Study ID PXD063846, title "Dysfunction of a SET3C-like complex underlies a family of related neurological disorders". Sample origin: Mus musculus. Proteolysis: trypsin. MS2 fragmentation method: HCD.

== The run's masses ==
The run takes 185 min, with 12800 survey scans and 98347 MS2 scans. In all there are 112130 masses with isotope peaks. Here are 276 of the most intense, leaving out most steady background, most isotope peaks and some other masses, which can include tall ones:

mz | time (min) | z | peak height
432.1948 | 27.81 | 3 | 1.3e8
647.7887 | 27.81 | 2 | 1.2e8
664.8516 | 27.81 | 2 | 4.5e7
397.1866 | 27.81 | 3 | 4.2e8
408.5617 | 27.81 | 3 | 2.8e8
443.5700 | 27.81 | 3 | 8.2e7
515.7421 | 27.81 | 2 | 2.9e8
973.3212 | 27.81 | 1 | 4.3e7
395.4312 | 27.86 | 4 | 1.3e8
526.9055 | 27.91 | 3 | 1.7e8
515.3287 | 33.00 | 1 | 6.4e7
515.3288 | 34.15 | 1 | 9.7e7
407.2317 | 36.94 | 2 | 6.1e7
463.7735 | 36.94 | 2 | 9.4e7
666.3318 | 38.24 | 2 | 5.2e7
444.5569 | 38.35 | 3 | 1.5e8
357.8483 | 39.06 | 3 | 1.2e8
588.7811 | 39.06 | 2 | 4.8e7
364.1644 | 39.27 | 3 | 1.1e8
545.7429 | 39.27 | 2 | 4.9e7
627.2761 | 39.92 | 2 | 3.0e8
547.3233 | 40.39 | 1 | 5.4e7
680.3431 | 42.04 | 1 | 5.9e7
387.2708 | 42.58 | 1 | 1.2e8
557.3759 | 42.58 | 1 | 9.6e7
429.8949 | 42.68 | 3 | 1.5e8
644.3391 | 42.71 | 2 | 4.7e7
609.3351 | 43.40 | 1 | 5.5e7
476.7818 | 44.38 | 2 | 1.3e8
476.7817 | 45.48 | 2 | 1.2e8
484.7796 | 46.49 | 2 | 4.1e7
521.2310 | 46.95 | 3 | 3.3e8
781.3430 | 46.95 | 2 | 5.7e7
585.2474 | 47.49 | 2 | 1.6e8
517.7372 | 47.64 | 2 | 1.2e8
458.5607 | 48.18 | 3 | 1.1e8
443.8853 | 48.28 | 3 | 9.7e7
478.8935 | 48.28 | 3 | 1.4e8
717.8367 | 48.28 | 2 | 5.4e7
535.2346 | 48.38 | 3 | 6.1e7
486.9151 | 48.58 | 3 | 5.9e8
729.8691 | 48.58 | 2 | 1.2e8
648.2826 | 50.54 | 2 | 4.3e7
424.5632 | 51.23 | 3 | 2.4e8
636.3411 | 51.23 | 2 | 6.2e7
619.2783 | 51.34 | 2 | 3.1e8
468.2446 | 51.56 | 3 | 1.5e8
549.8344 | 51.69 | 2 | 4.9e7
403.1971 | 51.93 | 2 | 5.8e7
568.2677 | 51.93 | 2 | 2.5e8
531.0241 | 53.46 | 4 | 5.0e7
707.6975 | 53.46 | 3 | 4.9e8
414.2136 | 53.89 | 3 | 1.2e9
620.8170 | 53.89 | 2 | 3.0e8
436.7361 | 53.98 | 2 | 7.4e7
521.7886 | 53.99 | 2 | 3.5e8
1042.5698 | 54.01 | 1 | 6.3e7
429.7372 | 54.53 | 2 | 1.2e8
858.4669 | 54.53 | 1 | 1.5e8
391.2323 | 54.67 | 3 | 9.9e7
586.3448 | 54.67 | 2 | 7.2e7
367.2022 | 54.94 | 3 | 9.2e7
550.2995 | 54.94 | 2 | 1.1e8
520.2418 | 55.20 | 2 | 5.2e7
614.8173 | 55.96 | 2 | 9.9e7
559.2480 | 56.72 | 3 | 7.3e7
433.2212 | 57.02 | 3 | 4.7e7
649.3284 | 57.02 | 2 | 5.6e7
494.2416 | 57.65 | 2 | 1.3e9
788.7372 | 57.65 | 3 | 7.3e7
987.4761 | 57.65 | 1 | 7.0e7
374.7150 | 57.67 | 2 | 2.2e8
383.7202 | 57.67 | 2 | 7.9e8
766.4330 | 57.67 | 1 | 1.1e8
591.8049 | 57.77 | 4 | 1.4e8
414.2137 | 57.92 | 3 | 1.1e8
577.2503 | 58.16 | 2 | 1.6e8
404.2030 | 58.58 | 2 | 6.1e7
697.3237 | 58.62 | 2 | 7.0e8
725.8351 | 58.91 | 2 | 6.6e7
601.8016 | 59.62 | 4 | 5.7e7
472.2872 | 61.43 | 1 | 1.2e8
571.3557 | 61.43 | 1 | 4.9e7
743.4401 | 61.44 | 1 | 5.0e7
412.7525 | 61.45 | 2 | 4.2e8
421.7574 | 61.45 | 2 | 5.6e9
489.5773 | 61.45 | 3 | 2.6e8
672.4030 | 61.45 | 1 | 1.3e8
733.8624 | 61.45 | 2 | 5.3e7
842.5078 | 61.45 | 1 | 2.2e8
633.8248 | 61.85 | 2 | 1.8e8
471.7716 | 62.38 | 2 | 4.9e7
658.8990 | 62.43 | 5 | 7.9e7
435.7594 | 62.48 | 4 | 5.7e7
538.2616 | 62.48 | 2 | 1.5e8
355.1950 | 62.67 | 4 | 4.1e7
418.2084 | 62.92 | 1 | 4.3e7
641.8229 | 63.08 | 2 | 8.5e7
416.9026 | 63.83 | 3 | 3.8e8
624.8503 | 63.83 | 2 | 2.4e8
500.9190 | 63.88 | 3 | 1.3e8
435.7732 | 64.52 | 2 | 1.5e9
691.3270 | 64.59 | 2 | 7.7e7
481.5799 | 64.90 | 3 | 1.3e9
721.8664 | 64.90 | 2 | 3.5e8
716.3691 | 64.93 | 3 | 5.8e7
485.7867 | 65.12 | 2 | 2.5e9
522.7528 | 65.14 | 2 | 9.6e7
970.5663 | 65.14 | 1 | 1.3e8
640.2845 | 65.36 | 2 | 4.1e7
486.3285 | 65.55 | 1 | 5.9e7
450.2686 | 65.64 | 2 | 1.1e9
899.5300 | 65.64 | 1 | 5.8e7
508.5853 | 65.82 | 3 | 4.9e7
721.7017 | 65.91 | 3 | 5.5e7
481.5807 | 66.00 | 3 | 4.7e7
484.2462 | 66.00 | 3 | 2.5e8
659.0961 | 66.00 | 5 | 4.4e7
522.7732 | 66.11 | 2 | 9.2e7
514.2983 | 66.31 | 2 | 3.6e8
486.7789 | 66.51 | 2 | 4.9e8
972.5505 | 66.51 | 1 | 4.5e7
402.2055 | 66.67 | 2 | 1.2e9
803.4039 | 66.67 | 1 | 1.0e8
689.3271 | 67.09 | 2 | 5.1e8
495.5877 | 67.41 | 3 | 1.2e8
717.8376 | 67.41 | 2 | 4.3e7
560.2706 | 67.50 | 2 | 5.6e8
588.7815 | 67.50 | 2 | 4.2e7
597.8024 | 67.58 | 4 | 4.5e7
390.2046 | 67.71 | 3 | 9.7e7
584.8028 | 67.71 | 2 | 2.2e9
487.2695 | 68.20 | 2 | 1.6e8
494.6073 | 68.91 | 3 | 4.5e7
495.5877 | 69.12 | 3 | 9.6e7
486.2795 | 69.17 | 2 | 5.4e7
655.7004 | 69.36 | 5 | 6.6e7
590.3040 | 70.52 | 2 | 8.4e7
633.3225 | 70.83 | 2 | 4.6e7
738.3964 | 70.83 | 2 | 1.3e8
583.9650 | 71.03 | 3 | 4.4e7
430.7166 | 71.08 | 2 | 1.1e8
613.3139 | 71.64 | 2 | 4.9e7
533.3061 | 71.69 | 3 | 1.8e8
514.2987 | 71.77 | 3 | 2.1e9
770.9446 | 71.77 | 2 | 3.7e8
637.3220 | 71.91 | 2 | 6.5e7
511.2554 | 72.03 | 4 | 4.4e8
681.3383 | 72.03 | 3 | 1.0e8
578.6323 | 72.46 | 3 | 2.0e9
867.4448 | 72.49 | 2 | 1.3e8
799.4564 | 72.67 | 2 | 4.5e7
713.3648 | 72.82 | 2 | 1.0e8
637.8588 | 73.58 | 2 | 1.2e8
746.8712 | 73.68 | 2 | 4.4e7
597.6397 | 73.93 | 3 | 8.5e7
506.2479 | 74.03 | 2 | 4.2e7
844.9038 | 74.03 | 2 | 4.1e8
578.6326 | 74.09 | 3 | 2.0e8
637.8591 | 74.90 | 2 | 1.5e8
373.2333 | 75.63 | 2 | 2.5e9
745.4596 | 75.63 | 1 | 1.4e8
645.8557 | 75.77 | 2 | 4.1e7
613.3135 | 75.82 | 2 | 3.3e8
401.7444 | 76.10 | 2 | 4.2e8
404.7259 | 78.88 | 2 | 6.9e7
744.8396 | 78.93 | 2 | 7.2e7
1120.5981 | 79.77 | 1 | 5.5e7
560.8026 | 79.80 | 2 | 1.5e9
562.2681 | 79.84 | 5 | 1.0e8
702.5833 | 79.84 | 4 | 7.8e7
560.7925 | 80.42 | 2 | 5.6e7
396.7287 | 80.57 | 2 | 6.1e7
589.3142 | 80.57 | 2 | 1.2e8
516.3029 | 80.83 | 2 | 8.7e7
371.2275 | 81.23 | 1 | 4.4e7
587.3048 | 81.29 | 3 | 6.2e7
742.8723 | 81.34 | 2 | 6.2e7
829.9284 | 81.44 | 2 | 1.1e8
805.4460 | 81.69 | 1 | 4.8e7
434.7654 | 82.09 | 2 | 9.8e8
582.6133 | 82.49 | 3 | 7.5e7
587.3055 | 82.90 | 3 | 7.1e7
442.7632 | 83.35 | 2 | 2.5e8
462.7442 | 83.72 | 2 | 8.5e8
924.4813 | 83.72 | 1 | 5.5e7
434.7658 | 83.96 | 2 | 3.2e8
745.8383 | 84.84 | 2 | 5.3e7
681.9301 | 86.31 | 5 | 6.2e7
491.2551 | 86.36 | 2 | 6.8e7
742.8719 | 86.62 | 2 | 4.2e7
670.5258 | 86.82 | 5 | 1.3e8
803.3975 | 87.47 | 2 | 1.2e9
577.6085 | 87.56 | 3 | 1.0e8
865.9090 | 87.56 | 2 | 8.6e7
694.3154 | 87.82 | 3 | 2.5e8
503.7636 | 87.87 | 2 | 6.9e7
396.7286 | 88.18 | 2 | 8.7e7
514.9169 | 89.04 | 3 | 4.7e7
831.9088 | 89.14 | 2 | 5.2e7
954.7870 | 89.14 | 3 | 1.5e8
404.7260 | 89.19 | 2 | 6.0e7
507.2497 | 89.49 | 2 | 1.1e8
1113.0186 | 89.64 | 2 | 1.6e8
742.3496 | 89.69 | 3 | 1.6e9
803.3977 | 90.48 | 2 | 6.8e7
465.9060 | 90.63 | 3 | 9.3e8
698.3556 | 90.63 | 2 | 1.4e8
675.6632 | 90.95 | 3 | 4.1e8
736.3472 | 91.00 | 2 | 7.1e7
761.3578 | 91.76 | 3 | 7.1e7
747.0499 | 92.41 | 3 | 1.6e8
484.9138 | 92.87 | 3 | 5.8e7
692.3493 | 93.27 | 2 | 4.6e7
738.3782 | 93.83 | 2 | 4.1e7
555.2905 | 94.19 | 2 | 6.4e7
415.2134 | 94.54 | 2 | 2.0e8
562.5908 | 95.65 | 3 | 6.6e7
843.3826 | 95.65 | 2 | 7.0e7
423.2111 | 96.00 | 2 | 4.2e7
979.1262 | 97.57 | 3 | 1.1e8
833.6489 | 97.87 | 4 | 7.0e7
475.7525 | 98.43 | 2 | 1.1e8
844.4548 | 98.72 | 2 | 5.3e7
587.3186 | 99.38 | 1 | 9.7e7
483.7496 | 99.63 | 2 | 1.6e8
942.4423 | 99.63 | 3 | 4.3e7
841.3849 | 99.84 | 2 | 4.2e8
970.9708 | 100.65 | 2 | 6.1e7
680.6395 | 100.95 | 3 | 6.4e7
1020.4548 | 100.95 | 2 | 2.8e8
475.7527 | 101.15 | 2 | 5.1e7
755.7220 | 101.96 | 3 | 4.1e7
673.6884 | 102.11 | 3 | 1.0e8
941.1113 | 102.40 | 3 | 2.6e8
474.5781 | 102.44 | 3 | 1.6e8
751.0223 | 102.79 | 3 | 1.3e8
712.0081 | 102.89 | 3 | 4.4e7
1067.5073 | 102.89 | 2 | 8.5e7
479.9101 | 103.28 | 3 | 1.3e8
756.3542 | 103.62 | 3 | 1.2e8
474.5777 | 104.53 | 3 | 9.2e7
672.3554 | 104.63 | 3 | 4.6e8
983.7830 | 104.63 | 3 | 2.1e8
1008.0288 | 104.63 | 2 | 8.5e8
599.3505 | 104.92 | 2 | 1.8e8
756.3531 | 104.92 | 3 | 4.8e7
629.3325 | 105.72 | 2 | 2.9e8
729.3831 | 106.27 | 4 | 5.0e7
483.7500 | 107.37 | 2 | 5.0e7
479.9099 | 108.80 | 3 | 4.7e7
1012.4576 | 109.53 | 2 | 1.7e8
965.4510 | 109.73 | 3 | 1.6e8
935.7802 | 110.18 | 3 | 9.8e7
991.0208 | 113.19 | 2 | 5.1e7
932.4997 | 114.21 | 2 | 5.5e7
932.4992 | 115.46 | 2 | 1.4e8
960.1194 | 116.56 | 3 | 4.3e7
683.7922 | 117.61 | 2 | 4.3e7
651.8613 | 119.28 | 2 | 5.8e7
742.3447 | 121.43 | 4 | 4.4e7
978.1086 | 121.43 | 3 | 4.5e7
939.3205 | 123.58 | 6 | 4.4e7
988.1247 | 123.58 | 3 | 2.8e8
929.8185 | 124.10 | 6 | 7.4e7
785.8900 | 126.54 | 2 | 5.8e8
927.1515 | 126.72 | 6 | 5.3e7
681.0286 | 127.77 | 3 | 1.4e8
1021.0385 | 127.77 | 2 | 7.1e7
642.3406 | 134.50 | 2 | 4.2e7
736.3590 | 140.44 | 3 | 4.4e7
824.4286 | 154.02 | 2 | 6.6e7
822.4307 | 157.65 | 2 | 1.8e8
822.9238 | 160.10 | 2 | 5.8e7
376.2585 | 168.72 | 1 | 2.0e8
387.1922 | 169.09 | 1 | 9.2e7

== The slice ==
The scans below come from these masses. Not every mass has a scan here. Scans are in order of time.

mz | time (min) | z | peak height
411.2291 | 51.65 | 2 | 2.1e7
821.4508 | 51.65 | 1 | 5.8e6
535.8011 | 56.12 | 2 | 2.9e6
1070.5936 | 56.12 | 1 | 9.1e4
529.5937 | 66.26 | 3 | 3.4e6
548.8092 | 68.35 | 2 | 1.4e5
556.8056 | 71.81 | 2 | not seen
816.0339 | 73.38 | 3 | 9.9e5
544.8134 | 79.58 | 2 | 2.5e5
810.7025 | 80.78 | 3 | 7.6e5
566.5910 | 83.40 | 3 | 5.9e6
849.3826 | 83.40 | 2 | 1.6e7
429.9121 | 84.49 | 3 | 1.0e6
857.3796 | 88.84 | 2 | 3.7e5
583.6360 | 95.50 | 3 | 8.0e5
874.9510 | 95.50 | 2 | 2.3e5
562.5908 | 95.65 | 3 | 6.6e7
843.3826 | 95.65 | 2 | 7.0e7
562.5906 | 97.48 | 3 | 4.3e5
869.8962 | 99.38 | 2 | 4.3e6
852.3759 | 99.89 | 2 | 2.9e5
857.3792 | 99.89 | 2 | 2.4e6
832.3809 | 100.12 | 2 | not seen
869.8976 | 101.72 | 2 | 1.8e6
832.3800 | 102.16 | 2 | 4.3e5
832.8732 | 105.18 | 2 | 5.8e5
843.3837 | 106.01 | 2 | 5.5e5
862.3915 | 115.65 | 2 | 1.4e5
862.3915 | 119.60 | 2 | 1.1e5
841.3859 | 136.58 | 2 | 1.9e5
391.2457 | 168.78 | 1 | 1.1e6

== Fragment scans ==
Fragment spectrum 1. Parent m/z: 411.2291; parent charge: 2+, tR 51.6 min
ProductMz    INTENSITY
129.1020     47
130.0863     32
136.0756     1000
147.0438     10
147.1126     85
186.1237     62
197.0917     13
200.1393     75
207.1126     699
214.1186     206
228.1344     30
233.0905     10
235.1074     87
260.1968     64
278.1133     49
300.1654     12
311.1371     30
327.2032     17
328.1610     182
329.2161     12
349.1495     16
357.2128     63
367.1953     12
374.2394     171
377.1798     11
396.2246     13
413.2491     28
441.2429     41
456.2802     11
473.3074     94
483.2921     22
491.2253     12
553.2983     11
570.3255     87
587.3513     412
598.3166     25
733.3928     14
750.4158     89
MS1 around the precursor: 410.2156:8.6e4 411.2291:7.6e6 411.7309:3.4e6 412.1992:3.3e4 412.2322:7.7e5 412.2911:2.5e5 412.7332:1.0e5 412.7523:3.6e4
Best candidate: FSNVNLK (0.99)
Assignments: y1-H2O at 129.1020, y1-NH3 at 130.0863, y1 at 147.1126, internal NV-CO at 186.1237, internal NL-CO at 200.1393, a2 at 207.1126, internal NV at 214.1186, internal NL at 228.1344, b2 at 235.1074, y2 at 260.1968, internal VNL at 327.2032, internal NVN at 328.1610, b3 at 349.1495, y3-NH3 at 357.2128, y3 at 374.2394, internal NVNL at 441.2429, y4-NH3 at 456.2802, y4 at 473.3074, y5-NH3 at 570.3255, y5 at 587.3513

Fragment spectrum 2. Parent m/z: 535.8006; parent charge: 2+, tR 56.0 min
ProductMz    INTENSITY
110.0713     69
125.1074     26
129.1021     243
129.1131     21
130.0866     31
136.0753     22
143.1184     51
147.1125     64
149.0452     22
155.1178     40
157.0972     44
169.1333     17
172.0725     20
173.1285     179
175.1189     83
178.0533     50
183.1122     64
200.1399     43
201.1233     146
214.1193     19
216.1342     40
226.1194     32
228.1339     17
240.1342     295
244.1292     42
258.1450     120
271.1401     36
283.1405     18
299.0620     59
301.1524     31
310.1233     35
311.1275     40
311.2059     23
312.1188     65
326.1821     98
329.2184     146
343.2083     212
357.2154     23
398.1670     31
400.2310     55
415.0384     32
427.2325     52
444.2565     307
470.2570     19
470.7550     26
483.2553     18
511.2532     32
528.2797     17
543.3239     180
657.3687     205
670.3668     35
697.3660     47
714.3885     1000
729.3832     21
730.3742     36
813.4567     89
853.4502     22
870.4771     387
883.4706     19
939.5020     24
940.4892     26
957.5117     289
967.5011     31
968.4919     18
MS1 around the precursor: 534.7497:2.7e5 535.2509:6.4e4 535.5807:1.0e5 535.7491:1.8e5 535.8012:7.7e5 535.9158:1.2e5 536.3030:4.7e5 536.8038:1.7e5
Best candidate: ISGVGNVTPAR (0.99)
Assignments: internal GV-CO at 129.1021, Imm-R at 129.1131, internal GV at 157.0972, internal GN at 172.0725, a2 at 173.1285, y1 at 175.1189, b2-H2O at 183.1122, b2 at 201.1233, internal NV at 214.1193, internal SGV-H2O at 226.1194, b3-H2O at 240.1342, internal SGV at 244.1292, b3 at 258.1450, internal VGN at 271.1401, internal SGVG at 301.1524, y3-NH3 at 326.1821, a4 at 329.2184, y3 at 343.2083, b4 at 357.2154, y4-NH3 at 427.2325, y4 at 444.2565, y10-H2O++ at 470.2570, b6-NH3 at 511.2532, b6 at 528.2797, y5 at 543.3239, y6 at 657.3687, y7-NH3 at 697.3660, y7 at 714.3885, y8 at 813.4567, y9-NH3 at 853.4502, y9 at 870.4771, y10-H2O at 939.5020, y10-NH3 at 940.4892, y10 at 957.5117

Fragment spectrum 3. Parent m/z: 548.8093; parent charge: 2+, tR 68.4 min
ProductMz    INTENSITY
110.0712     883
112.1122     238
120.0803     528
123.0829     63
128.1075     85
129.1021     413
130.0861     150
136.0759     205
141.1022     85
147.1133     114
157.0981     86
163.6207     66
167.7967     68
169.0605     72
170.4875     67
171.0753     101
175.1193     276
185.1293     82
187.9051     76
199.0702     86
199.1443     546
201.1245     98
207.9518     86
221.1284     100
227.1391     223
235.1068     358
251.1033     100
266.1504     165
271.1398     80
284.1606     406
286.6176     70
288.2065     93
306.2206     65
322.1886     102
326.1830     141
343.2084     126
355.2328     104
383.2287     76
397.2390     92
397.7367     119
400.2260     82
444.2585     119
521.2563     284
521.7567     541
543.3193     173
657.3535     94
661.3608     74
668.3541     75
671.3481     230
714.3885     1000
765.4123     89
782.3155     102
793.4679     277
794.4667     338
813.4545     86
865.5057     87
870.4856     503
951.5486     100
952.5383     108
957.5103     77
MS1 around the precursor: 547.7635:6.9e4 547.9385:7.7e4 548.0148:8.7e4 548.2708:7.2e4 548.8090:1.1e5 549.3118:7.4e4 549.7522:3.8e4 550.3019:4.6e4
Against scan 2, the neutral mass is about 26.02 Da heavier. Recurring here: that scan's y1, y3, y4, y5, y7, y8, y9 and y10. Moved by the same mass: that scan's b2 to 227.1391, b3 to 284.1606, b4 to 383.2287.
Best candidate: [+26.0157]-ISGVGNVTPAR (0.85)
Assignments: a1 at 112.1122, y1 at 175.1193, a2 at 199.1443, b2 at 227.1391, b3-H2O at 266.1504, internal VGN at 271.1398, b3 at 284.1606, y3-NH3 at 326.1830, y3 at 343.2084, a4 at 355.2328, b4 at 383.2287, y4 at 444.2585, y5 at 543.3193, y7 at 714.3885, y8 at 813.4545, y9 at 870.4856, y10 at 957.5103

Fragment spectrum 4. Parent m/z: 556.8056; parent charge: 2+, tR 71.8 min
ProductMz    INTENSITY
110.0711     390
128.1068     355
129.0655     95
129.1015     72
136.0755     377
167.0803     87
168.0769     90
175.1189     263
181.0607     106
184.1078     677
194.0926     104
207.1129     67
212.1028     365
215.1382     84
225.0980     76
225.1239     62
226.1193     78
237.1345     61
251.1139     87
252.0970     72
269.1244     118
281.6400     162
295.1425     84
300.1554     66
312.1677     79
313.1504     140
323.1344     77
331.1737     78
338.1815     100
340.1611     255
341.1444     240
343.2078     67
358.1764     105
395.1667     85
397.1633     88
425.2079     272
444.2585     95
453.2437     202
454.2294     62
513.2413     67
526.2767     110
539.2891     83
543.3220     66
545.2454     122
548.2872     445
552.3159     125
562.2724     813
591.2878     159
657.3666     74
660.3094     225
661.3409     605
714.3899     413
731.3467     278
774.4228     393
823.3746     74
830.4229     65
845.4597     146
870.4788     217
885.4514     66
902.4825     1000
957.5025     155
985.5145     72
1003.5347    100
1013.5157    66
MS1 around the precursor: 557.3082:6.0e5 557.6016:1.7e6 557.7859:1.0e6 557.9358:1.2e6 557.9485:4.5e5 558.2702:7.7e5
Relative to scan 2, the neutral mass is about 42.01 Da heavier. Shared peaks include scan 2's y1, y3, y4, y5, y6, y7, y9 and y10. Shifted by that mass: that scan's b3 to 300.1554.
Best candidate: [+42.0106]-ISGVGNVTPAR (0.90)
Assignments: a1 at 128.1068, y1 at 175.1189, a2 at 215.1382, b2-H2O at 225.1239, b3 at 300.1554, y3 at 343.2078, y4 at 444.2585, y5 at 543.3220, p-NH3++ at 548.2872, y6 at 657.3666, y7 at 714.3899, y9 at 870.4788, y10 at 957.5025

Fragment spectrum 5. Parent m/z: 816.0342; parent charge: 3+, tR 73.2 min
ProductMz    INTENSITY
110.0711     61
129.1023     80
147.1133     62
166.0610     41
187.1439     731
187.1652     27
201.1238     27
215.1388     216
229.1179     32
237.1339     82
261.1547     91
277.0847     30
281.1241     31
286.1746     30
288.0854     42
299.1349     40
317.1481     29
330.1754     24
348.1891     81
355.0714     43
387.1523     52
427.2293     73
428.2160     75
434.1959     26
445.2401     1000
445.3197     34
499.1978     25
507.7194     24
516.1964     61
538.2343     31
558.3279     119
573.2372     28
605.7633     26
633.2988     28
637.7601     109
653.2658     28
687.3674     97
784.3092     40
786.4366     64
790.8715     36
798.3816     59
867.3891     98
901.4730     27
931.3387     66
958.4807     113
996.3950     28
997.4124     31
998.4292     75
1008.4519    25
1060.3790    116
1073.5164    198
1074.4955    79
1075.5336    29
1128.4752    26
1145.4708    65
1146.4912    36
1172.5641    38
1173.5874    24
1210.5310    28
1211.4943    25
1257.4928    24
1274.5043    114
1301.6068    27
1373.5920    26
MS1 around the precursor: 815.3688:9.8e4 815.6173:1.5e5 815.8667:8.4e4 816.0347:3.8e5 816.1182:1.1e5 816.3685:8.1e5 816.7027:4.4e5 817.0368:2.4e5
Best candidate: TIANNHTDM[+15.9949]MEVDGDVEIPSNK (0.55); else TIANNHTDMM[+15.9949]EVDGDVEIPSNK (0.45)
The peaks do not settle the modification site.
Assignments (first sequence): Imm-H at 110.0711, y1-H2O at 129.1023, y1 at 147.1133, a2 at 187.1439, internal EV-CO at 201.1238, b2 at 215.1388, internal EV at 229.1179, y2 at 261.1547, internal PSN-H2O at 281.1241, b3 at 286.1746, internal PSN at 299.1349, y3-H2O at 330.1754, y3 at 348.1891, internal VDGD at 387.1523, y4-H2O at 427.2293, y4-NH3 at 428.2160, b8++ at 434.1959, y4 at 445.2401, b9-NH3++ at 499.1978, b9++ at 507.7194, y5 at 558.3279, b10++ at 573.2372, b6-H2O at 633.2988, b11++ at 637.7601, y6 at 687.3674, y7 at 786.4366, b8 at 867.3891, y8 at 901.4730, y9 at 958.4807, b9-NH3 at 997.4124, y10 at 1073.5164, b10 at 1145.4708, y11 at 1172.5641, b11-NH3 at 1257.4928, b11 at 1274.5043, y12 at 1301.6068, b12 at 1373.5920

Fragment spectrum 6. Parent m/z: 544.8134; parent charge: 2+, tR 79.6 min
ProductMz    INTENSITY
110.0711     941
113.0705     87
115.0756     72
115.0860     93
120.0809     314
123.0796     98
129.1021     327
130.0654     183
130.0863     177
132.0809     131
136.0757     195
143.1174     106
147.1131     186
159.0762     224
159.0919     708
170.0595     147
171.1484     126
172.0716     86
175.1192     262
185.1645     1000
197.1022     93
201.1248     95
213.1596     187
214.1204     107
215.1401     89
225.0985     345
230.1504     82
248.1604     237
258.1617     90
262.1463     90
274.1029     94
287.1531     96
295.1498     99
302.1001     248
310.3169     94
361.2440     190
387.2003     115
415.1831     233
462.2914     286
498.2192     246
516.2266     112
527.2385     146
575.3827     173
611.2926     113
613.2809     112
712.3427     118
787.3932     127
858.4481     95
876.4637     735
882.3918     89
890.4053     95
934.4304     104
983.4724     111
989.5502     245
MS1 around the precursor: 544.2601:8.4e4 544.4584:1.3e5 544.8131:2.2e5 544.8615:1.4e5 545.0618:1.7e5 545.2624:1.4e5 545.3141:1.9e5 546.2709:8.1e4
Best candidate: no confident match

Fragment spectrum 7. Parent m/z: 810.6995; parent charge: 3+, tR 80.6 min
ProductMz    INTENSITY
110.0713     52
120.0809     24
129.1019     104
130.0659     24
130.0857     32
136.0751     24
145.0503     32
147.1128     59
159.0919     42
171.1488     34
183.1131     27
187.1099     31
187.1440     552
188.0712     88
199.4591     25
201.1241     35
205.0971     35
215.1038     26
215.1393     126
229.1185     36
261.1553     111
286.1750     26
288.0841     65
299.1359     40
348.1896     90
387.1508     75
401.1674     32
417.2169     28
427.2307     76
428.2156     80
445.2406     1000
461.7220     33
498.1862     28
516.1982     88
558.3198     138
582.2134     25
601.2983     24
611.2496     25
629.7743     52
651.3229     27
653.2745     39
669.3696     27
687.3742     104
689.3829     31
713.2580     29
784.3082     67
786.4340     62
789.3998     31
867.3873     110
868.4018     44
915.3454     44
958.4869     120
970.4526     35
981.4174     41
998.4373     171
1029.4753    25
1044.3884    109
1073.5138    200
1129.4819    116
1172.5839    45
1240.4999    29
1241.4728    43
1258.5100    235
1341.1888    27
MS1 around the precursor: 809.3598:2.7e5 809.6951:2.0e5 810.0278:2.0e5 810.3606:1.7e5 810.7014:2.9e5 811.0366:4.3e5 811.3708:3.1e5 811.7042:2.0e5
Best candidate: TIANNHTDMMEVDGDVEIPSNK (0.99)
Assignments: Imm-H at 110.0713, y1-H2O at 129.1019, y1-NH3 at 130.0857, y1 at 147.1128, internal VD-CO at 187.1099, a2 at 187.1440, internal EV-CO at 201.1241, internal VD at 215.1038, b2 at 215.1393, internal EV at 229.1185, y2 at 261.1553, b3 at 286.1750, internal DGD at 288.0841, internal PSN at 299.1359, y3 at 348.1896, internal VDGD at 387.1508, internal EVDG at 401.1674, y4-H2O at 427.2307, y4-NH3 at 428.2156, y4 at 445.2406, y5 at 558.3198, b11++ at 629.7743, b6 at 651.3229, y6-H2O at 669.3696, y6 at 687.3742, y7 at 786.4340, b8 at 867.3873, y9 at 958.4869, b9-NH3 at 981.4174, b9 at 998.4373, y10 at 1073.5138, b10 at 1129.4819, y11 at 1172.5839, b11-H2O at 1240.4999, b11-NH3 at 1241.4728, b11 at 1258.5100

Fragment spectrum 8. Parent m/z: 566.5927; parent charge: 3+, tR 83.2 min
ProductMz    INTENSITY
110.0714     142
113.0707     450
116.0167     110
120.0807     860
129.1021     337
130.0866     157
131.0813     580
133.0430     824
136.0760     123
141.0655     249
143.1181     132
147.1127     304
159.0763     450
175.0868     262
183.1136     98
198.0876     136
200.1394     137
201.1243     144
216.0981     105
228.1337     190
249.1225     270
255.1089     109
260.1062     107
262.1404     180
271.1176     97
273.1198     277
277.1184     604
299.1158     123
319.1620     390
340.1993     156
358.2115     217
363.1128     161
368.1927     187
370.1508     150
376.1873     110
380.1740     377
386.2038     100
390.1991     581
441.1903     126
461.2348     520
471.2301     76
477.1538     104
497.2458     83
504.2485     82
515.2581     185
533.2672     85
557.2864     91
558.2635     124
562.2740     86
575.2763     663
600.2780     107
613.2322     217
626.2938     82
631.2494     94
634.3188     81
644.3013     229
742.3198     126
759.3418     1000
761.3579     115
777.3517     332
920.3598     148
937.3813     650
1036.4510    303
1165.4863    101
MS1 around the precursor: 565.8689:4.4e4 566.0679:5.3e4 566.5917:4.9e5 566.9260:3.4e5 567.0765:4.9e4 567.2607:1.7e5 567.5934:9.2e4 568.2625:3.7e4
Best candidate: GTGGIFEVC[+57.0215]W[+15.9949]NAAGDK (0.90)
Assignments: Imm-F at 120.0807, y1-H2O at 129.1021, y1-NH3 at 130.0866, a2 at 131.0813, Imm-C(cam) at 133.0430, b2-H2O at 141.0655, y1 at 147.1127, b2 at 159.0763, b3-H2O at 198.0876, b3 at 216.0981, internal GGI at 228.1337, internal FE-CO at 249.1225, b4-H2O at 255.1089, internal VC[+57.0215] at 260.1062, y2 at 262.1404, b4 at 273.1198, internal FE at 277.1184, y3 at 319.1620, internal C[+57.0215]W[+15.9949] at 363.1128, b5-H2O at 368.1927, internal FEV at 376.1873, y7-H2O++ at 380.1740, b5 at 386.2038, y4 at 390.1991, y5 at 461.2348, internal C[+57.0215]W[+15.9949]N at 477.1538, b6-H2O at 515.2581, b6 at 533.2672, y6 at 575.2763, b7-H2O at 644.3013, y7-H2O at 759.3418, y7 at 777.3517, y8-NH3 at 920.3598, y8 at 937.3813, y9 at 1036.4510, y10 at 1165.4863

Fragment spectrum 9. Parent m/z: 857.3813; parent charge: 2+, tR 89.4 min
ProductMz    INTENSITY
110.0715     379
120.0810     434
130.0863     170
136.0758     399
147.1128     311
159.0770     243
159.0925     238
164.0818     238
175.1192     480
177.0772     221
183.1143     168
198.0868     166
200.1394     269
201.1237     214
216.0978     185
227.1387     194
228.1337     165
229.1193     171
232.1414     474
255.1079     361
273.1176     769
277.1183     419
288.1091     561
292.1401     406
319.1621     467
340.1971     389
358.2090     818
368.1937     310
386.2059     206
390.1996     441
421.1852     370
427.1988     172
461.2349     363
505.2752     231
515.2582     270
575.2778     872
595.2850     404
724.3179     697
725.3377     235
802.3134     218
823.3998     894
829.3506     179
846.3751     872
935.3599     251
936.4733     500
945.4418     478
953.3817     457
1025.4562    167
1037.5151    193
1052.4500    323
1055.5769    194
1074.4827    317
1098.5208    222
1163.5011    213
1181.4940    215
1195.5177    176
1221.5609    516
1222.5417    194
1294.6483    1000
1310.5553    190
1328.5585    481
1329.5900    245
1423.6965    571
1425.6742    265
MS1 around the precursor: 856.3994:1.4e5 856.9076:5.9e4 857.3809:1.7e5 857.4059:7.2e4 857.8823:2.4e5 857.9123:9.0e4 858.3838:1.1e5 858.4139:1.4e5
Compared with scan 8, this peptide measures about 15.99 Da heavier. Shared peaks include that scan's b3, b4, b5, y1, y3, y4, y5 and y6. Shifted by that mass: that scan's y8 to 953.3817, y9 to 1052.4500, y10 to 1181.4940.
Best candidate: GTGGIFEVC[+57.0215]W[+31.9898]NAAGDK (0.90)
Assignments: Imm-F at 120.0810, y1-NH3 at 130.0863, y1 at 147.1128, b2 at 159.0770, Imm-W at 159.0925, b3-H2O at 198.0868, b3 at 216.0978, internal GGI at 228.1337, b4-H2O at 255.1079, b4 at 273.1176, y3 at 319.1621, a5 at 358.2090, b5-H2O at 368.1937, b5 at 386.2059, y4 at 390.1996, y5 at 461.2349, b6-H2O at 515.2582, y6 at 575.2778, y8-H2O at 935.3599, y8 at 953.3817, y9 at 1052.4500, y10 at 1181.4940, y11-H2O at 1310.5553, y11 at 1328.5585

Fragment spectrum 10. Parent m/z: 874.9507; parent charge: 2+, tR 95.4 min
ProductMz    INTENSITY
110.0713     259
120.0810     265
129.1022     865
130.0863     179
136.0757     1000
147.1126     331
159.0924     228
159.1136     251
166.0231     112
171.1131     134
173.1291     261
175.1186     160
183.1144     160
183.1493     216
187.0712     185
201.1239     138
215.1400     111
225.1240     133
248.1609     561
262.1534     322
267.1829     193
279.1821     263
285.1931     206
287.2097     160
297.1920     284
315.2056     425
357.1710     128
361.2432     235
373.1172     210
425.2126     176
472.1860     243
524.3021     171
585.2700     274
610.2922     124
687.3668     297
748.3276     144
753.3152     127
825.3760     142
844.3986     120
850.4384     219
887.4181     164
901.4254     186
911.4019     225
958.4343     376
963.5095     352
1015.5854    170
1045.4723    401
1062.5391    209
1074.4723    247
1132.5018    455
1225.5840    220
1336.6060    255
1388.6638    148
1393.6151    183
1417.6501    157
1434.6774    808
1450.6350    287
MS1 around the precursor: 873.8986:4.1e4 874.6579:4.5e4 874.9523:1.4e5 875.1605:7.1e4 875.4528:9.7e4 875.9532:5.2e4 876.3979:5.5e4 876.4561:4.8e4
Best candidate: KSVPDC[+57.0215]VLYYYLTK (0.99)
Assignments: y1-H2O at 129.1022, y1-NH3 at 130.0863, Imm-Y at 136.0757, y1 at 147.1126, y2 at 248.1609, a3 at 287.2097, b3-H2O at 297.1920, b3 at 315.2056, y3 at 361.2432, internal PDC[+57.0215] at 373.1172, internal VPDC[+57.0215] at 472.1860, y4 at 524.3021, internal PDC[+57.0215]VL at 585.2700, y5 at 687.3668, internal PDC[+57.0215]VLY at 748.3276, y6 at 850.4384, y7 at 963.5095, b9 at 1062.5391, b10 at 1225.5840, b11 at 1388.6638, y11-NH3 at 1417.6501, y11 at 1434.6774

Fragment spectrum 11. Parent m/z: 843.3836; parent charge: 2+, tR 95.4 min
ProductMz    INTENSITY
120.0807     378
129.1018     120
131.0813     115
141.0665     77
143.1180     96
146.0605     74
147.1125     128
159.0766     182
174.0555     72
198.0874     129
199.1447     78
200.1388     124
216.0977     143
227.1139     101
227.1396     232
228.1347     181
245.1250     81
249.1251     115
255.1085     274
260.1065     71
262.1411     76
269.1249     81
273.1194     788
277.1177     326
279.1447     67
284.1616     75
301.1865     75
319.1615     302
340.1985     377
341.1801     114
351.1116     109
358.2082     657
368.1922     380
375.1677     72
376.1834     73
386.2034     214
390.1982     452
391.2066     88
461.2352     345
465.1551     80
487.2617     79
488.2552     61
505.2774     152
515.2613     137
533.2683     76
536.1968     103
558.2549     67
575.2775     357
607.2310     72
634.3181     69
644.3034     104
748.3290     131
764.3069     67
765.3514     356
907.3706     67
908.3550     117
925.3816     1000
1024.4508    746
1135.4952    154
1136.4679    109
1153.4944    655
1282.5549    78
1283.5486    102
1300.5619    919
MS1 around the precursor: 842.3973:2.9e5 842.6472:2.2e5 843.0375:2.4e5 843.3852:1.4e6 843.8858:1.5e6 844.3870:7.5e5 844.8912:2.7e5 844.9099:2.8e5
Compared with scan 8, the neutral mass is about 12.00 Da lighter. Recurring here: scan 8's b5, b6, y1, y2, y3, y4, y5 and y6. Moved by the same mass: that scan's y7 to 765.3514, y8 to 925.3816, y9 to 1024.4508, y10 to 1153.4944.
Best candidate: GTGGIFEVC[+57.0215]W[+3.9949]NAAGDK (0.90)
Assignments: Imm-F at 120.0807, y1-H2O at 129.1018, a2 at 131.0813, b2-H2O at 141.0665, y1 at 147.1125, b2 at 159.0766, b3-H2O at 198.0874, b3 at 216.0977, internal GGI at 228.1347, a4 at 245.1250, internal FE-CO at 249.1251, b4-H2O at 255.1085, internal VC[+57.0215] at 260.1065, y2 at 262.1411, b4 at 273.1194, internal FE at 277.1177, y3 at 319.1615, internal C[+57.0215]W[+3.9949] at 351.1116, a5 at 358.2082, b5-H2O at 368.1922, internal FEV at 376.1834, b5 at 386.2034, y4 at 390.1982, y5 at 461.2352, internal C[+57.0215]W[+3.9949]N at 465.1551, a6 at 505.2774, b6-H2O at 515.2613, b6 at 533.2683, y6-NH3 at 558.2549, y6 at 575.2775, b7-H2O at 644.3034, y7-NH3 at 748.3290, y7 at 765.3514, y8-H2O at 907.3706, y8-NH3 at 908.3550, y8 at 925.3816, y9 at 1024.4508, y10-NH3 at 1136.4679, y10 at 1153.4944, y11-H2O at 1282.5549, y11-H2O iso1 at 1283.5486, y11 at 1300.5619

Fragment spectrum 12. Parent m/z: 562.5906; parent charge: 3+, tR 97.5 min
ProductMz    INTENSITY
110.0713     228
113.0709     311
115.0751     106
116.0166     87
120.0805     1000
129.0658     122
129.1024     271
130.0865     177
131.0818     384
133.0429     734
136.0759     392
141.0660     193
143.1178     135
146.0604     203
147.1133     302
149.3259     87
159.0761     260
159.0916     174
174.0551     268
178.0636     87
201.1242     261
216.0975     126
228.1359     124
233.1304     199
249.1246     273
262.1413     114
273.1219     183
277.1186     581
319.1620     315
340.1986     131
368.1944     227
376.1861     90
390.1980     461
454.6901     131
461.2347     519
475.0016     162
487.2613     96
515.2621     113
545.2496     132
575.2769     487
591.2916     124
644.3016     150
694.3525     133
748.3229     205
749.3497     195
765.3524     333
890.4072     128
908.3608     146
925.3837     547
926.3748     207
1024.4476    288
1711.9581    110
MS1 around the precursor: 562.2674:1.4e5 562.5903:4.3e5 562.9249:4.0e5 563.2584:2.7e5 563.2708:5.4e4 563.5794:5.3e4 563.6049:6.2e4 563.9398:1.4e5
Same neutral mass as scan 11, in a different charge state, but 2 min later. Recurring here: scan 11's y2, y3, y4, y5, y6, y7, y8 and y9.
Best candidate: GTGGIFEVC[+57.0215]W[+3.9949]NAAGDK (0.90)
Assignments: Imm-F at 120.0805, internal AG at 129.0658, y1-H2O at 129.1024, y1-NH3 at 130.0865, a2 at 131.0818, Imm-C(cam) at 133.0429, b2-H2O at 141.0660, y1 at 147.1133, b2 at 159.0761, Imm-W at 159.0916, b3 at 216.0975, internal GGI at 228.1359, internal FE-CO at 249.1246, y2 at 262.1413, b4 at 273.1219, internal FE at 277.1186, y3 at 319.1620, b5-H2O at 368.1944, internal FEV at 376.1861, y4 at 390.1980, y5 at 461.2347, b6-H2O at 515.2621, y6 at 575.2769, b7-H2O at 644.3016, y7-NH3 at 748.3229, y7 at 765.3524, y8-NH3 at 908.3608, y8 at 925.3837, y9 at 1024.4476

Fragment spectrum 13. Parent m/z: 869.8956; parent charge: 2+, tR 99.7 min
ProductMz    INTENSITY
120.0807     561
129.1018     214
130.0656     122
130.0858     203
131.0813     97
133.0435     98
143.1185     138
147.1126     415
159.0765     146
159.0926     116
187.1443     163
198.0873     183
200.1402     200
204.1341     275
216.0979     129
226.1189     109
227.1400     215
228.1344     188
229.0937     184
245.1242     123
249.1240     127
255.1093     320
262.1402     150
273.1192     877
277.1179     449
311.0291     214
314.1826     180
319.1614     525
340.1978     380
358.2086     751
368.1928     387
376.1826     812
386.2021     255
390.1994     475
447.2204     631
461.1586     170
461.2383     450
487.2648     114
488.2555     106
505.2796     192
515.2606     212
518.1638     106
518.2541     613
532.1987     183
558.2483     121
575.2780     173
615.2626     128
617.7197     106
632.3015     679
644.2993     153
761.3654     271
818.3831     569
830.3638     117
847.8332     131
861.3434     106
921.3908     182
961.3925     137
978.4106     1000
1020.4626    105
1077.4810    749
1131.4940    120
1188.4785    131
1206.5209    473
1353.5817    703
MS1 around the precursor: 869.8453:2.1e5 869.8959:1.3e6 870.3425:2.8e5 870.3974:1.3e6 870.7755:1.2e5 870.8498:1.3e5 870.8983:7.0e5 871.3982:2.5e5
Compared with scan 9, this peptide measures about 25.03 Da heavier. Recurring here: scan 9's b2, b3, b4, b5 and y1. Moved by the same mass: that scan's y8 to 978.4106, y9 to 1077.4810, y10 to 1206.5209, y11 to 1353.5817.
Best candidate: GTGGIFEVC[+57.0215]WNAAGD[+57.0215]K (0.60)
Assignments: Imm-F at 120.0807, y1-H2O at 129.1018, y1-NH3 at 130.0858, a2 at 131.0813, Imm-C(cam) at 133.0435, y1 at 147.1126, b2 at 159.0765, Imm-W at 159.0926, b3-H2O at 198.0873, b3 at 216.0979, internal GGI at 228.1344, a4 at 245.1242, internal FE-CO at 249.1240, b4-H2O at 255.1093, b4 at 273.1192, internal FE at 277.1179, y2 at 319.1614, a5 at 358.2086, b5-H2O at 368.1928, y3 at 376.1826, b5 at 386.2021, internal IFE at 390.1994, y4 at 447.2204, internal C[+57.0215]WN at 461.1586, b6-H2O at 515.2606, y5 at 518.2541, internal C[+57.0215]WNA at 532.1987, y6 at 632.3015, b7-H2O at 644.2993, y7 at 818.3831, y8 at 978.4106, y9 at 1077.4810, y10 at 1206.5209, y11 at 1353.5817

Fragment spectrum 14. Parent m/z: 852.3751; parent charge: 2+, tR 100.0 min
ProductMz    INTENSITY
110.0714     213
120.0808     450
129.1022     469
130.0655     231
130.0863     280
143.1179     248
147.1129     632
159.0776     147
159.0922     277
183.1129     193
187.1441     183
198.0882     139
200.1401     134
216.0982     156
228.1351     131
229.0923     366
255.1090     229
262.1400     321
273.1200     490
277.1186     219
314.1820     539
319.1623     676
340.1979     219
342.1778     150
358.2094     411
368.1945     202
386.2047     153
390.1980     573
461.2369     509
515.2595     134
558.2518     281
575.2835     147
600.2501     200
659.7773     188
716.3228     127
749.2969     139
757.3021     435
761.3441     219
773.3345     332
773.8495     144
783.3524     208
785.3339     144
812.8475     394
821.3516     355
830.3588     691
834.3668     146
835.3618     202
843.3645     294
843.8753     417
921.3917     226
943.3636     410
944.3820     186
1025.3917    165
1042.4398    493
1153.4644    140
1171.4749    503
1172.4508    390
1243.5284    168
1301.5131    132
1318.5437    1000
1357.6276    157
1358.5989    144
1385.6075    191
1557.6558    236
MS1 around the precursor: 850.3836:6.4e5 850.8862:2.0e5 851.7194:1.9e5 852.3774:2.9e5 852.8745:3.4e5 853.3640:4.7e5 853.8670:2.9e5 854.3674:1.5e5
Against scan 8, the neutral mass is about 5.98 Da heavier. Shared peaks include that scan's b4, b5, y1, y2, y3, y4, y5 and y6. Shifted by that mass: that scan's y10 to 1171.4749.
Best candidate: GTGGIFEVC[+57.0215]WNAAGDK + a sodium ion in place of a proton (+21.982 Da) (site open) (0.90)
Assignments: Imm-F at 120.0808, y1-H2O at 129.1022, y1-NH3 at 130.0863, y1 at 147.1129, b2 at 159.0776, Imm-W at 159.0922, b3-H2O at 198.0882, b3 at 216.0982, internal GGI at 228.1351, b4-H2O at 255.1090, y2 at 262.1400, b4 at 273.1200, y3 at 319.1623, a5 at 358.2094, b5-H2O at 368.1945, b5 at 386.2047, y4 at 390.1980, y5 at 461.2369, b6-H2O at 515.2595, y6-NH3 at 558.2518, y6 at 575.2835, y11++ at 659.7773, y12++ at 716.3228, y7 at 761.3441, y14++ at 773.3345, b8 at 783.3524, p-H2O++ at 843.3645, p-NH3++ at 843.8753, y8 at 921.3917, y10-H2O at 1153.4644, y10 at 1171.4749, b11 at 1243.5284, y11-NH3 at 1301.5131, y11 at 1318.5437, b13 at 1385.6075, b15 at 1557.6558

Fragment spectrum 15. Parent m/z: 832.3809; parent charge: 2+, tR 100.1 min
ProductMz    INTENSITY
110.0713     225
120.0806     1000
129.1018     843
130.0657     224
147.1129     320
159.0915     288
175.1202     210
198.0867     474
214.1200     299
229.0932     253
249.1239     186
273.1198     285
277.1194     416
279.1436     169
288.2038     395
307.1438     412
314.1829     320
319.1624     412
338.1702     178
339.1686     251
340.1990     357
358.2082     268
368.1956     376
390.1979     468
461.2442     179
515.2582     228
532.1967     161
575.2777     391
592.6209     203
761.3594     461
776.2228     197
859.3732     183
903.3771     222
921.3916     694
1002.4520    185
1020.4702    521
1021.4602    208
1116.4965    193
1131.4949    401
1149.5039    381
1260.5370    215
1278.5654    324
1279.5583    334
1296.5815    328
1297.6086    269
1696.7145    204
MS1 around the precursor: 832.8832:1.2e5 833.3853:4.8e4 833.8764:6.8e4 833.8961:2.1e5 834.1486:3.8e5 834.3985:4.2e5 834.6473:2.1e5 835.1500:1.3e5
Best candidate: GT[-18.0106]GGIFEVC[+57.0215]WNAAGDK (0.30); else GTGGIFE[-18.0106]VC[+57.0215]WNAAGDK (0.25)
The peaks do not settle the modification site.
Assignments (first sequence): Imm-F at 120.0806, y1-H2O at 129.1018, y1 at 147.1129, Imm-W at 159.0915, b3 at 198.0867, internal FE-CO at 249.1239, internal FE at 277.1194, y3 at 319.1624, a5 at 340.1990, b5 at 368.1956, y4 at 390.1979, y5 at 461.2442, b6 at 515.2582, internal C[+57.0215]WNA at 532.1967, y6 at 575.2777, y7 at 761.3594, y8-H2O at 903.3771, y8 at 921.3916, y9-H2O at 1002.4520, y9 at 1020.4702, y10-H2O at 1131.4949, y10 at 1149.5039, y11-H2O at 1278.5654, y11-NH3 at 1279.5583, y11 at 1296.5815

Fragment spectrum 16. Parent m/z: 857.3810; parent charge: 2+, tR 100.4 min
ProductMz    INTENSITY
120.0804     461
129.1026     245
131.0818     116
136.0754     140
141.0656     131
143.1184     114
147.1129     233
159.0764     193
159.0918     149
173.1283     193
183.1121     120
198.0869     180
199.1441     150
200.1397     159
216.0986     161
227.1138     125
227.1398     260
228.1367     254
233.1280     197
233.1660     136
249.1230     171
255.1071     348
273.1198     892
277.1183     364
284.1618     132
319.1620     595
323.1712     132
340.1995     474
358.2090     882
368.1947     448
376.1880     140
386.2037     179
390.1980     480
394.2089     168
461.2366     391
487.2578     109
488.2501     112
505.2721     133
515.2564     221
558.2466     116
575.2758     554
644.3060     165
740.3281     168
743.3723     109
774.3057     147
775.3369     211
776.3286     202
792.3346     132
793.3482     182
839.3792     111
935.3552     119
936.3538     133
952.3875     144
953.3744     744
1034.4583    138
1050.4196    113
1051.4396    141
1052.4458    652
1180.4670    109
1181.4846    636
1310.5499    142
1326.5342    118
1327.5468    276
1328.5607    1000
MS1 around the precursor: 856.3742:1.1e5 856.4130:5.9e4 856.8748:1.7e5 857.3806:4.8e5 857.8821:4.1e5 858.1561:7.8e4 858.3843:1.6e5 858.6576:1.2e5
The same precursor as scan 9, but 11 min later. Recurring here: scan 9's y3, y4, y5, y6, y8, y9, y10 and y11.
Best candidate: GTGGIFEVC[+57.0215]W[+31.9898]NAAGDK (0.90)
Assignments: Imm-F at 120.0804, y1-H2O at 129.1026, a2 at 131.0818, b2-H2O at 141.0656, y1 at 147.1129, b2 at 159.0764, Imm-W at 159.0918, b3-H2O at 198.0869, b3 at 216.0986, internal GGI at 228.1367, internal FE-CO at 249.1230, b4-H2O at 255.1071, b4 at 273.1198, internal FE at 277.1183, y3 at 319.1620, a5 at 358.2090, b5-H2O at 368.1947, internal FEV at 376.1880, b5 at 386.2037, y4 at 390.1980, y5 at 461.2366, b6-H2O at 515.2564, y6-NH3 at 558.2466, y6 at 575.2758, b7-H2O at 644.3060, b8-H2O at 743.3723, y7-H2O at 775.3369, y7-NH3 at 776.3286, y7 at 793.3482, y8-NH3 at 936.3538, y8 at 953.3744, y9 at 1052.4458, y10 at 1181.4846, y11-H2O at 1310.5499, y11 at 1328.5607

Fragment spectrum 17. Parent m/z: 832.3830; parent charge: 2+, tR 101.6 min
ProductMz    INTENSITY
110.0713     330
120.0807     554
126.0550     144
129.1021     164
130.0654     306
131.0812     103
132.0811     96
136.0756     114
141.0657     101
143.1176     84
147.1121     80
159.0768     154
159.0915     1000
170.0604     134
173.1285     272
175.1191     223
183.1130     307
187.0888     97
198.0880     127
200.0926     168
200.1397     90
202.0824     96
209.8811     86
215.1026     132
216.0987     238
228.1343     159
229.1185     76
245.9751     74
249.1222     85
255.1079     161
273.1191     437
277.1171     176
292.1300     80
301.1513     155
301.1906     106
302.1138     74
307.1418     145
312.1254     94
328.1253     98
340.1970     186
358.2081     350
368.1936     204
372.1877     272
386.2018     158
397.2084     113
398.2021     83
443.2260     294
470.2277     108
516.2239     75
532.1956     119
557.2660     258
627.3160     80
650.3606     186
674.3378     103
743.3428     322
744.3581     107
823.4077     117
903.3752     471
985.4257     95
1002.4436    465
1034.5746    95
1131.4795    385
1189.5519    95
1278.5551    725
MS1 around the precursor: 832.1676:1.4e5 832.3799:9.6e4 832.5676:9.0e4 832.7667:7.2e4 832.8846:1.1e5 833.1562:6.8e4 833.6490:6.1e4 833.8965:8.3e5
Against scan 12, the neutral mass is about 22.00 Da lighter. The peaks in common include that scan's b2, b3, b4 and y1. Shifted by that mass: scan 12's y7 to 743.3428, y8 to 903.3752, y9 to 1002.4436.
Best candidate: GTGGIFEVC[+57.0215]WNAAGD[-18.0106]K (0.90)
Assignments: Imm-F at 120.0807, y1-H2O at 129.1021, a2 at 131.0812, b2-H2O at 141.0657, y1 at 147.1121, b2 at 159.0768, Imm-W at 159.0915, b3-H2O at 198.0880, b3 at 216.0987, internal GGI at 228.1343, internal EV at 229.1185, internal FE-CO at 249.1222, b4-H2O at 255.1079, b4 at 273.1191, internal FE at 277.1171, y3 at 301.1513, a5 at 358.2081, b5-H2O at 368.1936, y4 at 372.1877, b5 at 386.2018, y5 at 443.2260, internal C[+57.0215]WNA at 532.1956, y6 at 557.2660, y7 at 743.3428, y8 at 903.3752, y9-NH3 at 985.4257, y9 at 1002.4436, y10 at 1131.4795, y11 at 1278.5551

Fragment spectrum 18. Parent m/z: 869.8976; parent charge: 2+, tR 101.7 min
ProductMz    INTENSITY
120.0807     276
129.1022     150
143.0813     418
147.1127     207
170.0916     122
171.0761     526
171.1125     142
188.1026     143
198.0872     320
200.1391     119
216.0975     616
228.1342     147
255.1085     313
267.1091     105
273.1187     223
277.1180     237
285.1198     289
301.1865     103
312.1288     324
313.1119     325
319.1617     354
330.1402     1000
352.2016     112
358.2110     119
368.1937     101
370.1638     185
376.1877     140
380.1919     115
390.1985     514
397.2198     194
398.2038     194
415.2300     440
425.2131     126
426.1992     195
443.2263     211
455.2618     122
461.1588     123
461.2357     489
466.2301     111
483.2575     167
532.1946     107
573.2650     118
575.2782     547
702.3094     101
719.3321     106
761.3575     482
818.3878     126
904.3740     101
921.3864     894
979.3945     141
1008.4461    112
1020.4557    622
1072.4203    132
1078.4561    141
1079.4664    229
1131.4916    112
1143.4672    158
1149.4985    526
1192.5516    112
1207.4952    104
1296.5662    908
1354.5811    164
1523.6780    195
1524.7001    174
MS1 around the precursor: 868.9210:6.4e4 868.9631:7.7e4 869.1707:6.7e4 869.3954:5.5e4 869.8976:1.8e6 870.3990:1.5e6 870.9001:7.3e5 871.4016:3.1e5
Best candidate: not identified

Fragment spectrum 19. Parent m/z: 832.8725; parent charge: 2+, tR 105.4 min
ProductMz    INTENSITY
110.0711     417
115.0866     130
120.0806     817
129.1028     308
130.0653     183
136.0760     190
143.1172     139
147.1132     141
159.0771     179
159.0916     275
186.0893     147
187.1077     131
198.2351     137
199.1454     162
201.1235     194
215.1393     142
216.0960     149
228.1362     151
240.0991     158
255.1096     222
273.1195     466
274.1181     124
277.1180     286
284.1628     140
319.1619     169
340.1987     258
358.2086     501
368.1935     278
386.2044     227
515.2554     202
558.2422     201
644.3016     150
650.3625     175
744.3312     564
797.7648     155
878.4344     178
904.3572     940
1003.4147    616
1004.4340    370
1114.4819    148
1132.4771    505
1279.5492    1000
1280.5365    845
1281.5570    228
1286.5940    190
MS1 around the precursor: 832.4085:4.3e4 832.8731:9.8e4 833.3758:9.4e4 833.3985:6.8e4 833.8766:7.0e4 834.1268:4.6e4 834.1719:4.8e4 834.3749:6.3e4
Compared with scan 17, this peptide measures about 0.98 Da heavier. Shared peaks include scan 17's b2, b3, b4, b5 and y1. Moved by the same mass: scan 17's y7 to 744.3312, y8 to 904.3572, y9 to 1003.4147, y10 to 1132.4771, y11 to 1279.5492.
Best candidate: GTGGIFEVC[+57.0215]WN[-17.0265]AAGDK (0.70)
Assignments: Imm-F at 120.0806, y1-H2O at 129.1028, y1 at 147.1132, b2 at 159.0771, Imm-W at 159.0916, b3 at 216.0960, internal GGI at 228.1362, internal N[-17.0265]AA at 240.0991, b4-H2O at 255.1096, b4 at 273.1195, internal FE at 277.1180, y3 at 319.1619, a5 at 358.2086, b5-H2O at 368.1935, b5 at 386.2044, b6-H2O at 515.2554, b7-H2O at 644.3016, y7 at 744.3312, y8 at 904.3572, y9 at 1003.4147, y10-H2O at 1114.4819, y10 at 1132.4771, y11 at 1279.5492

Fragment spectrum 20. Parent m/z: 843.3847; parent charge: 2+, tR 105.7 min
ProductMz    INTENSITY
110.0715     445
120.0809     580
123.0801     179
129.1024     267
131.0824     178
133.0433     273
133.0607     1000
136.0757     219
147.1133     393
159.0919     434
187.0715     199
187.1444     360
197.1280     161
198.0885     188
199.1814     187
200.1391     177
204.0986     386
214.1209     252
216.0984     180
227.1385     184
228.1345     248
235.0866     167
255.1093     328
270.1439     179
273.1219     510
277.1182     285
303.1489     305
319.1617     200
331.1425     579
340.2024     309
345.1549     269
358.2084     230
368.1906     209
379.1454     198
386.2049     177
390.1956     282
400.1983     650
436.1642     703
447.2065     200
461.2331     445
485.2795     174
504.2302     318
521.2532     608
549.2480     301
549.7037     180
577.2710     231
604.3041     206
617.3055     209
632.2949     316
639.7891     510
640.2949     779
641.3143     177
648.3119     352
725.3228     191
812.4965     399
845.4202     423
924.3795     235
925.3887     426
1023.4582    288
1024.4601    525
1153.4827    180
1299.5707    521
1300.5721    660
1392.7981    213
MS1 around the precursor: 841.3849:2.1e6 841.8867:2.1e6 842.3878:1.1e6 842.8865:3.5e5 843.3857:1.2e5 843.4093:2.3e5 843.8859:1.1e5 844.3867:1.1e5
Same precursor as scan 11, but 10 min later. Shared peaks include scan 11's y1, y3, y4, y5, y8, y9, y10 and y11.
Best candidate: GTGGIFEVC[+57.0215]W[+3.9949]NAAGDK (0.85)
Assignments: Imm-F at 120.0809, y1-H2O at 129.1024, a2 at 131.0824, Imm-C(cam) at 133.0433, y1 at 147.1133, Imm-W at 159.0919, b3-H2O at 198.0885, b3 at 216.0984, internal GGI at 228.1345, b4-H2O at 255.1093, b4 at 273.1219, y3 at 319.1617, a5 at 358.2084, b5-H2O at 368.1906, b5 at 386.2049, y4 at 390.1956, y5 at 461.2331, y8 at 925.3887, y9 at 1024.4601, y10 at 1153.4827, y11 at 1300.5721

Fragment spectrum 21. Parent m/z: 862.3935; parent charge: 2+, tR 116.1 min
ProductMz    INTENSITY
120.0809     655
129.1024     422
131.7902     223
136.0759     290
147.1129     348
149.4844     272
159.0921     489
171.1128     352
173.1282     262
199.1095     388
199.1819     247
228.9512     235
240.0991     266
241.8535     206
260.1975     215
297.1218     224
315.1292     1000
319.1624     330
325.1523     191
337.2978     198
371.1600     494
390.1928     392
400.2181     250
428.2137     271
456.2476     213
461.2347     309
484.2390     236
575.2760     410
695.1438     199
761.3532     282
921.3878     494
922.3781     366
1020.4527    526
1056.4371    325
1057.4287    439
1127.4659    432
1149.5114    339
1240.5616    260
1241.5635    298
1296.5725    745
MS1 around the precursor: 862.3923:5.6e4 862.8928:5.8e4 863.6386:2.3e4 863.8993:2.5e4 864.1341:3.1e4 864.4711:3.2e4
Relative to scan 9, the neutral mass is about 10.02 Da heavier. Shared peaks include scan 9's y1, y3, y4 and y5.
Best candidate: [+42.0106]-GTGGIFEVC[+57.0215]WNAAGDK (0.80)
Assignments: Imm-F at 120.0809, y1-H2O at 129.1024, y1 at 147.1129, Imm-W at 159.0921, internal GI at 171.1128, b3-H2O at 240.0991, b4-H2O at 297.1218, b4 at 315.1292, y3 at 319.1624, y4 at 390.1928, a5 at 400.2181, b5 at 428.2137, y5 at 461.2347, b6 at 575.2760, y7 at 761.3532, y8 at 921.3878, y9 at 1020.4527, b10 at 1149.5114, y11 at 1296.5725

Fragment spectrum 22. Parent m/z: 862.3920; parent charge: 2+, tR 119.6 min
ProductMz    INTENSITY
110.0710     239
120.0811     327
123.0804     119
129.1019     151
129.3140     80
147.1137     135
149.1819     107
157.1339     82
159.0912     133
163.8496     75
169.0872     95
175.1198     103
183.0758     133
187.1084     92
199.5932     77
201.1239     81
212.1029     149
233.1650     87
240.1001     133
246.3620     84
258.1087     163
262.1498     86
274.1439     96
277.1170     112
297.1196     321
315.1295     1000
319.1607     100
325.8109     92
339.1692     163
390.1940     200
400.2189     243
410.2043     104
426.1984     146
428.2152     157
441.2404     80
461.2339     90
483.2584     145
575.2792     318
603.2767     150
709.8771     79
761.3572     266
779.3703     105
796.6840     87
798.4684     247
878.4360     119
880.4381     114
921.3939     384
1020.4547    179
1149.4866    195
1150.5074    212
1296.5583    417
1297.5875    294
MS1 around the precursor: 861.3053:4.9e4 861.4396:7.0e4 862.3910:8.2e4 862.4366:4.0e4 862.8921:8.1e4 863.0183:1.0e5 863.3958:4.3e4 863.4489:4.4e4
Relative to scan 9, the neutral mass is about 10.02 Da heavier. Recurring here: that scan's y1, y3, y4 and y5.
Best candidate: [+42.0106]-GTGGIFEVC[+57.0215]WNAAGDK (0.85)
Assignments: Imm-F at 120.0811, y1-H2O at 129.1019, y1 at 147.1137, Imm-W at 159.0912, b2-H2O at 183.0758, b3-H2O at 240.1001, b3 at 258.1087, internal FE at 277.1170, b4-H2O at 297.1196, b4 at 315.1295, y3 at 319.1607, y4 at 390.1940, a5 at 400.2189, b5-H2O at 410.2043, b5 at 428.2152, y5 at 461.2339, b6 at 575.2792, y7 at 761.3572, y8 at 921.3939, y9 at 1020.4547, b10 at 1149.4866, y11 at 1296.5583

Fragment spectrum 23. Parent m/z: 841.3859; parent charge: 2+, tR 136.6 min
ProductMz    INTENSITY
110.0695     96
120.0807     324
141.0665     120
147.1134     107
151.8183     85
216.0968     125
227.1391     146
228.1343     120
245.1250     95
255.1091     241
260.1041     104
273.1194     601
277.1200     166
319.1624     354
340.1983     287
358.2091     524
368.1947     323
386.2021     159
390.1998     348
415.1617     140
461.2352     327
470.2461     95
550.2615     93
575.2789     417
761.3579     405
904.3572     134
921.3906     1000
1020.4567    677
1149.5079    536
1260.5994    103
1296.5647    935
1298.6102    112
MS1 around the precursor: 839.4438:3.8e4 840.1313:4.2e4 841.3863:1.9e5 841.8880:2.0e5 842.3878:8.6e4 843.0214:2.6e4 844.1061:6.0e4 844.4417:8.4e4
Relative to scan 12, this peptide measures about 3.99 Da lighter. Shared peaks include scan 12's b3, b4, y1, y3, y4, y5 and y6. Shifted by that mass: scan 12's y7 to 761.3579, y8 to 921.3906, y9 to 1020.4567.
Best candidate: GTGGIFEVC[+57.0215]WNAAGDK (0.99)
Assignments: Imm-F at 120.0807, b2-H2O at 141.0665, y1 at 147.1134, b3 at 216.0968, internal GGI at 228.1343, a4 at 245.1250, b4-H2O at 255.1091, internal VC[+57.0215] at 260.1041, b4 at 273.1194, internal FE at 277.1200, y3 at 319.1624, a5 at 358.2091, b5-H2O at 368.1947, b5 at 386.2021, y4 at 390.1998, y5 at 461.2352, y6 at 575.2789, y7 at 761.3579, y8-NH3 at 904.3572, y8 at 921.3906, y9 at 1020.4567, y10 at 1149.5079, y11 at 1296.5647

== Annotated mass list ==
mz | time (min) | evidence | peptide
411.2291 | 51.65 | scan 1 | FSNVNLK
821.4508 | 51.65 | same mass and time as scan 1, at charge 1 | FSNVNLK
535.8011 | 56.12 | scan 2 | ISGVGNVTPAR
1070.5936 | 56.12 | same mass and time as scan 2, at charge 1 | ISGVGNVTPAR
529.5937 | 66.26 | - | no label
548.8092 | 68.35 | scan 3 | [+26.0157]-ISGVGNVTPAR
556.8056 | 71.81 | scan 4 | [+42.0106]-ISGVGNVTPAR
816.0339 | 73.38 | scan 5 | TIANNHTDM[+15.9949]MEVDGDVEIPSNK (site uncertain)
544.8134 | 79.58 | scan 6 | no label
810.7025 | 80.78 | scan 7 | TIANNHTDMMEVDGDVEIPSNK
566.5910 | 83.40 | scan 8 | GTGGIFEVC[+57.0215]W[+15.9949]NAAGDK
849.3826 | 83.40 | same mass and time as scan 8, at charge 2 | GTGGIFEVC[+57.0215]W[+15.9949]NAAGDK
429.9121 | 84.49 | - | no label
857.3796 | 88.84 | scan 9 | GTGGIFEVC[+57.0215]W[+31.9898]NAAGDK
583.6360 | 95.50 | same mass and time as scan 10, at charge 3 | KSVPDC[+57.0215]VLYYYLTK
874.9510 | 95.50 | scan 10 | KSVPDC[+57.0215]VLYYYLTK
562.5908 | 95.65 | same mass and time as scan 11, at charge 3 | GTGGIFEVC[+57.0215]W[+3.9949]NAAGDK
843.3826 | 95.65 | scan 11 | GTGGIFEVC[+57.0215]W[+3.9949]NAAGDK
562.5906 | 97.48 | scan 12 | GTGGIFEVC[+57.0215]W[+3.9949]NAAGDK
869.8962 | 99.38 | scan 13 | GTGGIFEVC[+57.0215]WNAAGD[+57.0215]K (uncertain)
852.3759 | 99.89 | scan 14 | GTGGIFEVC[+57.0215]WNAAGDK with a sodium ion in place of a proton (+21.982 Da) (unlocalised)
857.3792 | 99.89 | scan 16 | GTGGIFEVC[+57.0215]W[+31.9898]NAAGDK
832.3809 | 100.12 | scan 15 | GT[-18.0106]GGIFEVC[+57.0215]WNAAGDK (only a guess)
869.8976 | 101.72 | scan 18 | no label
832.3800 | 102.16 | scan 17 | GTGGIFEVC[+57.0215]WNAAGD[-18.0106]K
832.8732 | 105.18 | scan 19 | GTGGIFEVC[+57.0215]WN[-17.0265]AAGDK (uncertain)
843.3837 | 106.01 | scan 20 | GTGGIFEVC[+57.0215]W[+3.9949]NAAGDK
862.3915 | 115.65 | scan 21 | [+42.0106]-GTGGIFEVC[+57.0215]WNAAGDK (uncertain)
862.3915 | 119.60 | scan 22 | [+42.0106]-GTGGIFEVC[+57.0215]WNAAGDK
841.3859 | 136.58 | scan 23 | GTGGIFEVC[+57.0215]WNAAGDK
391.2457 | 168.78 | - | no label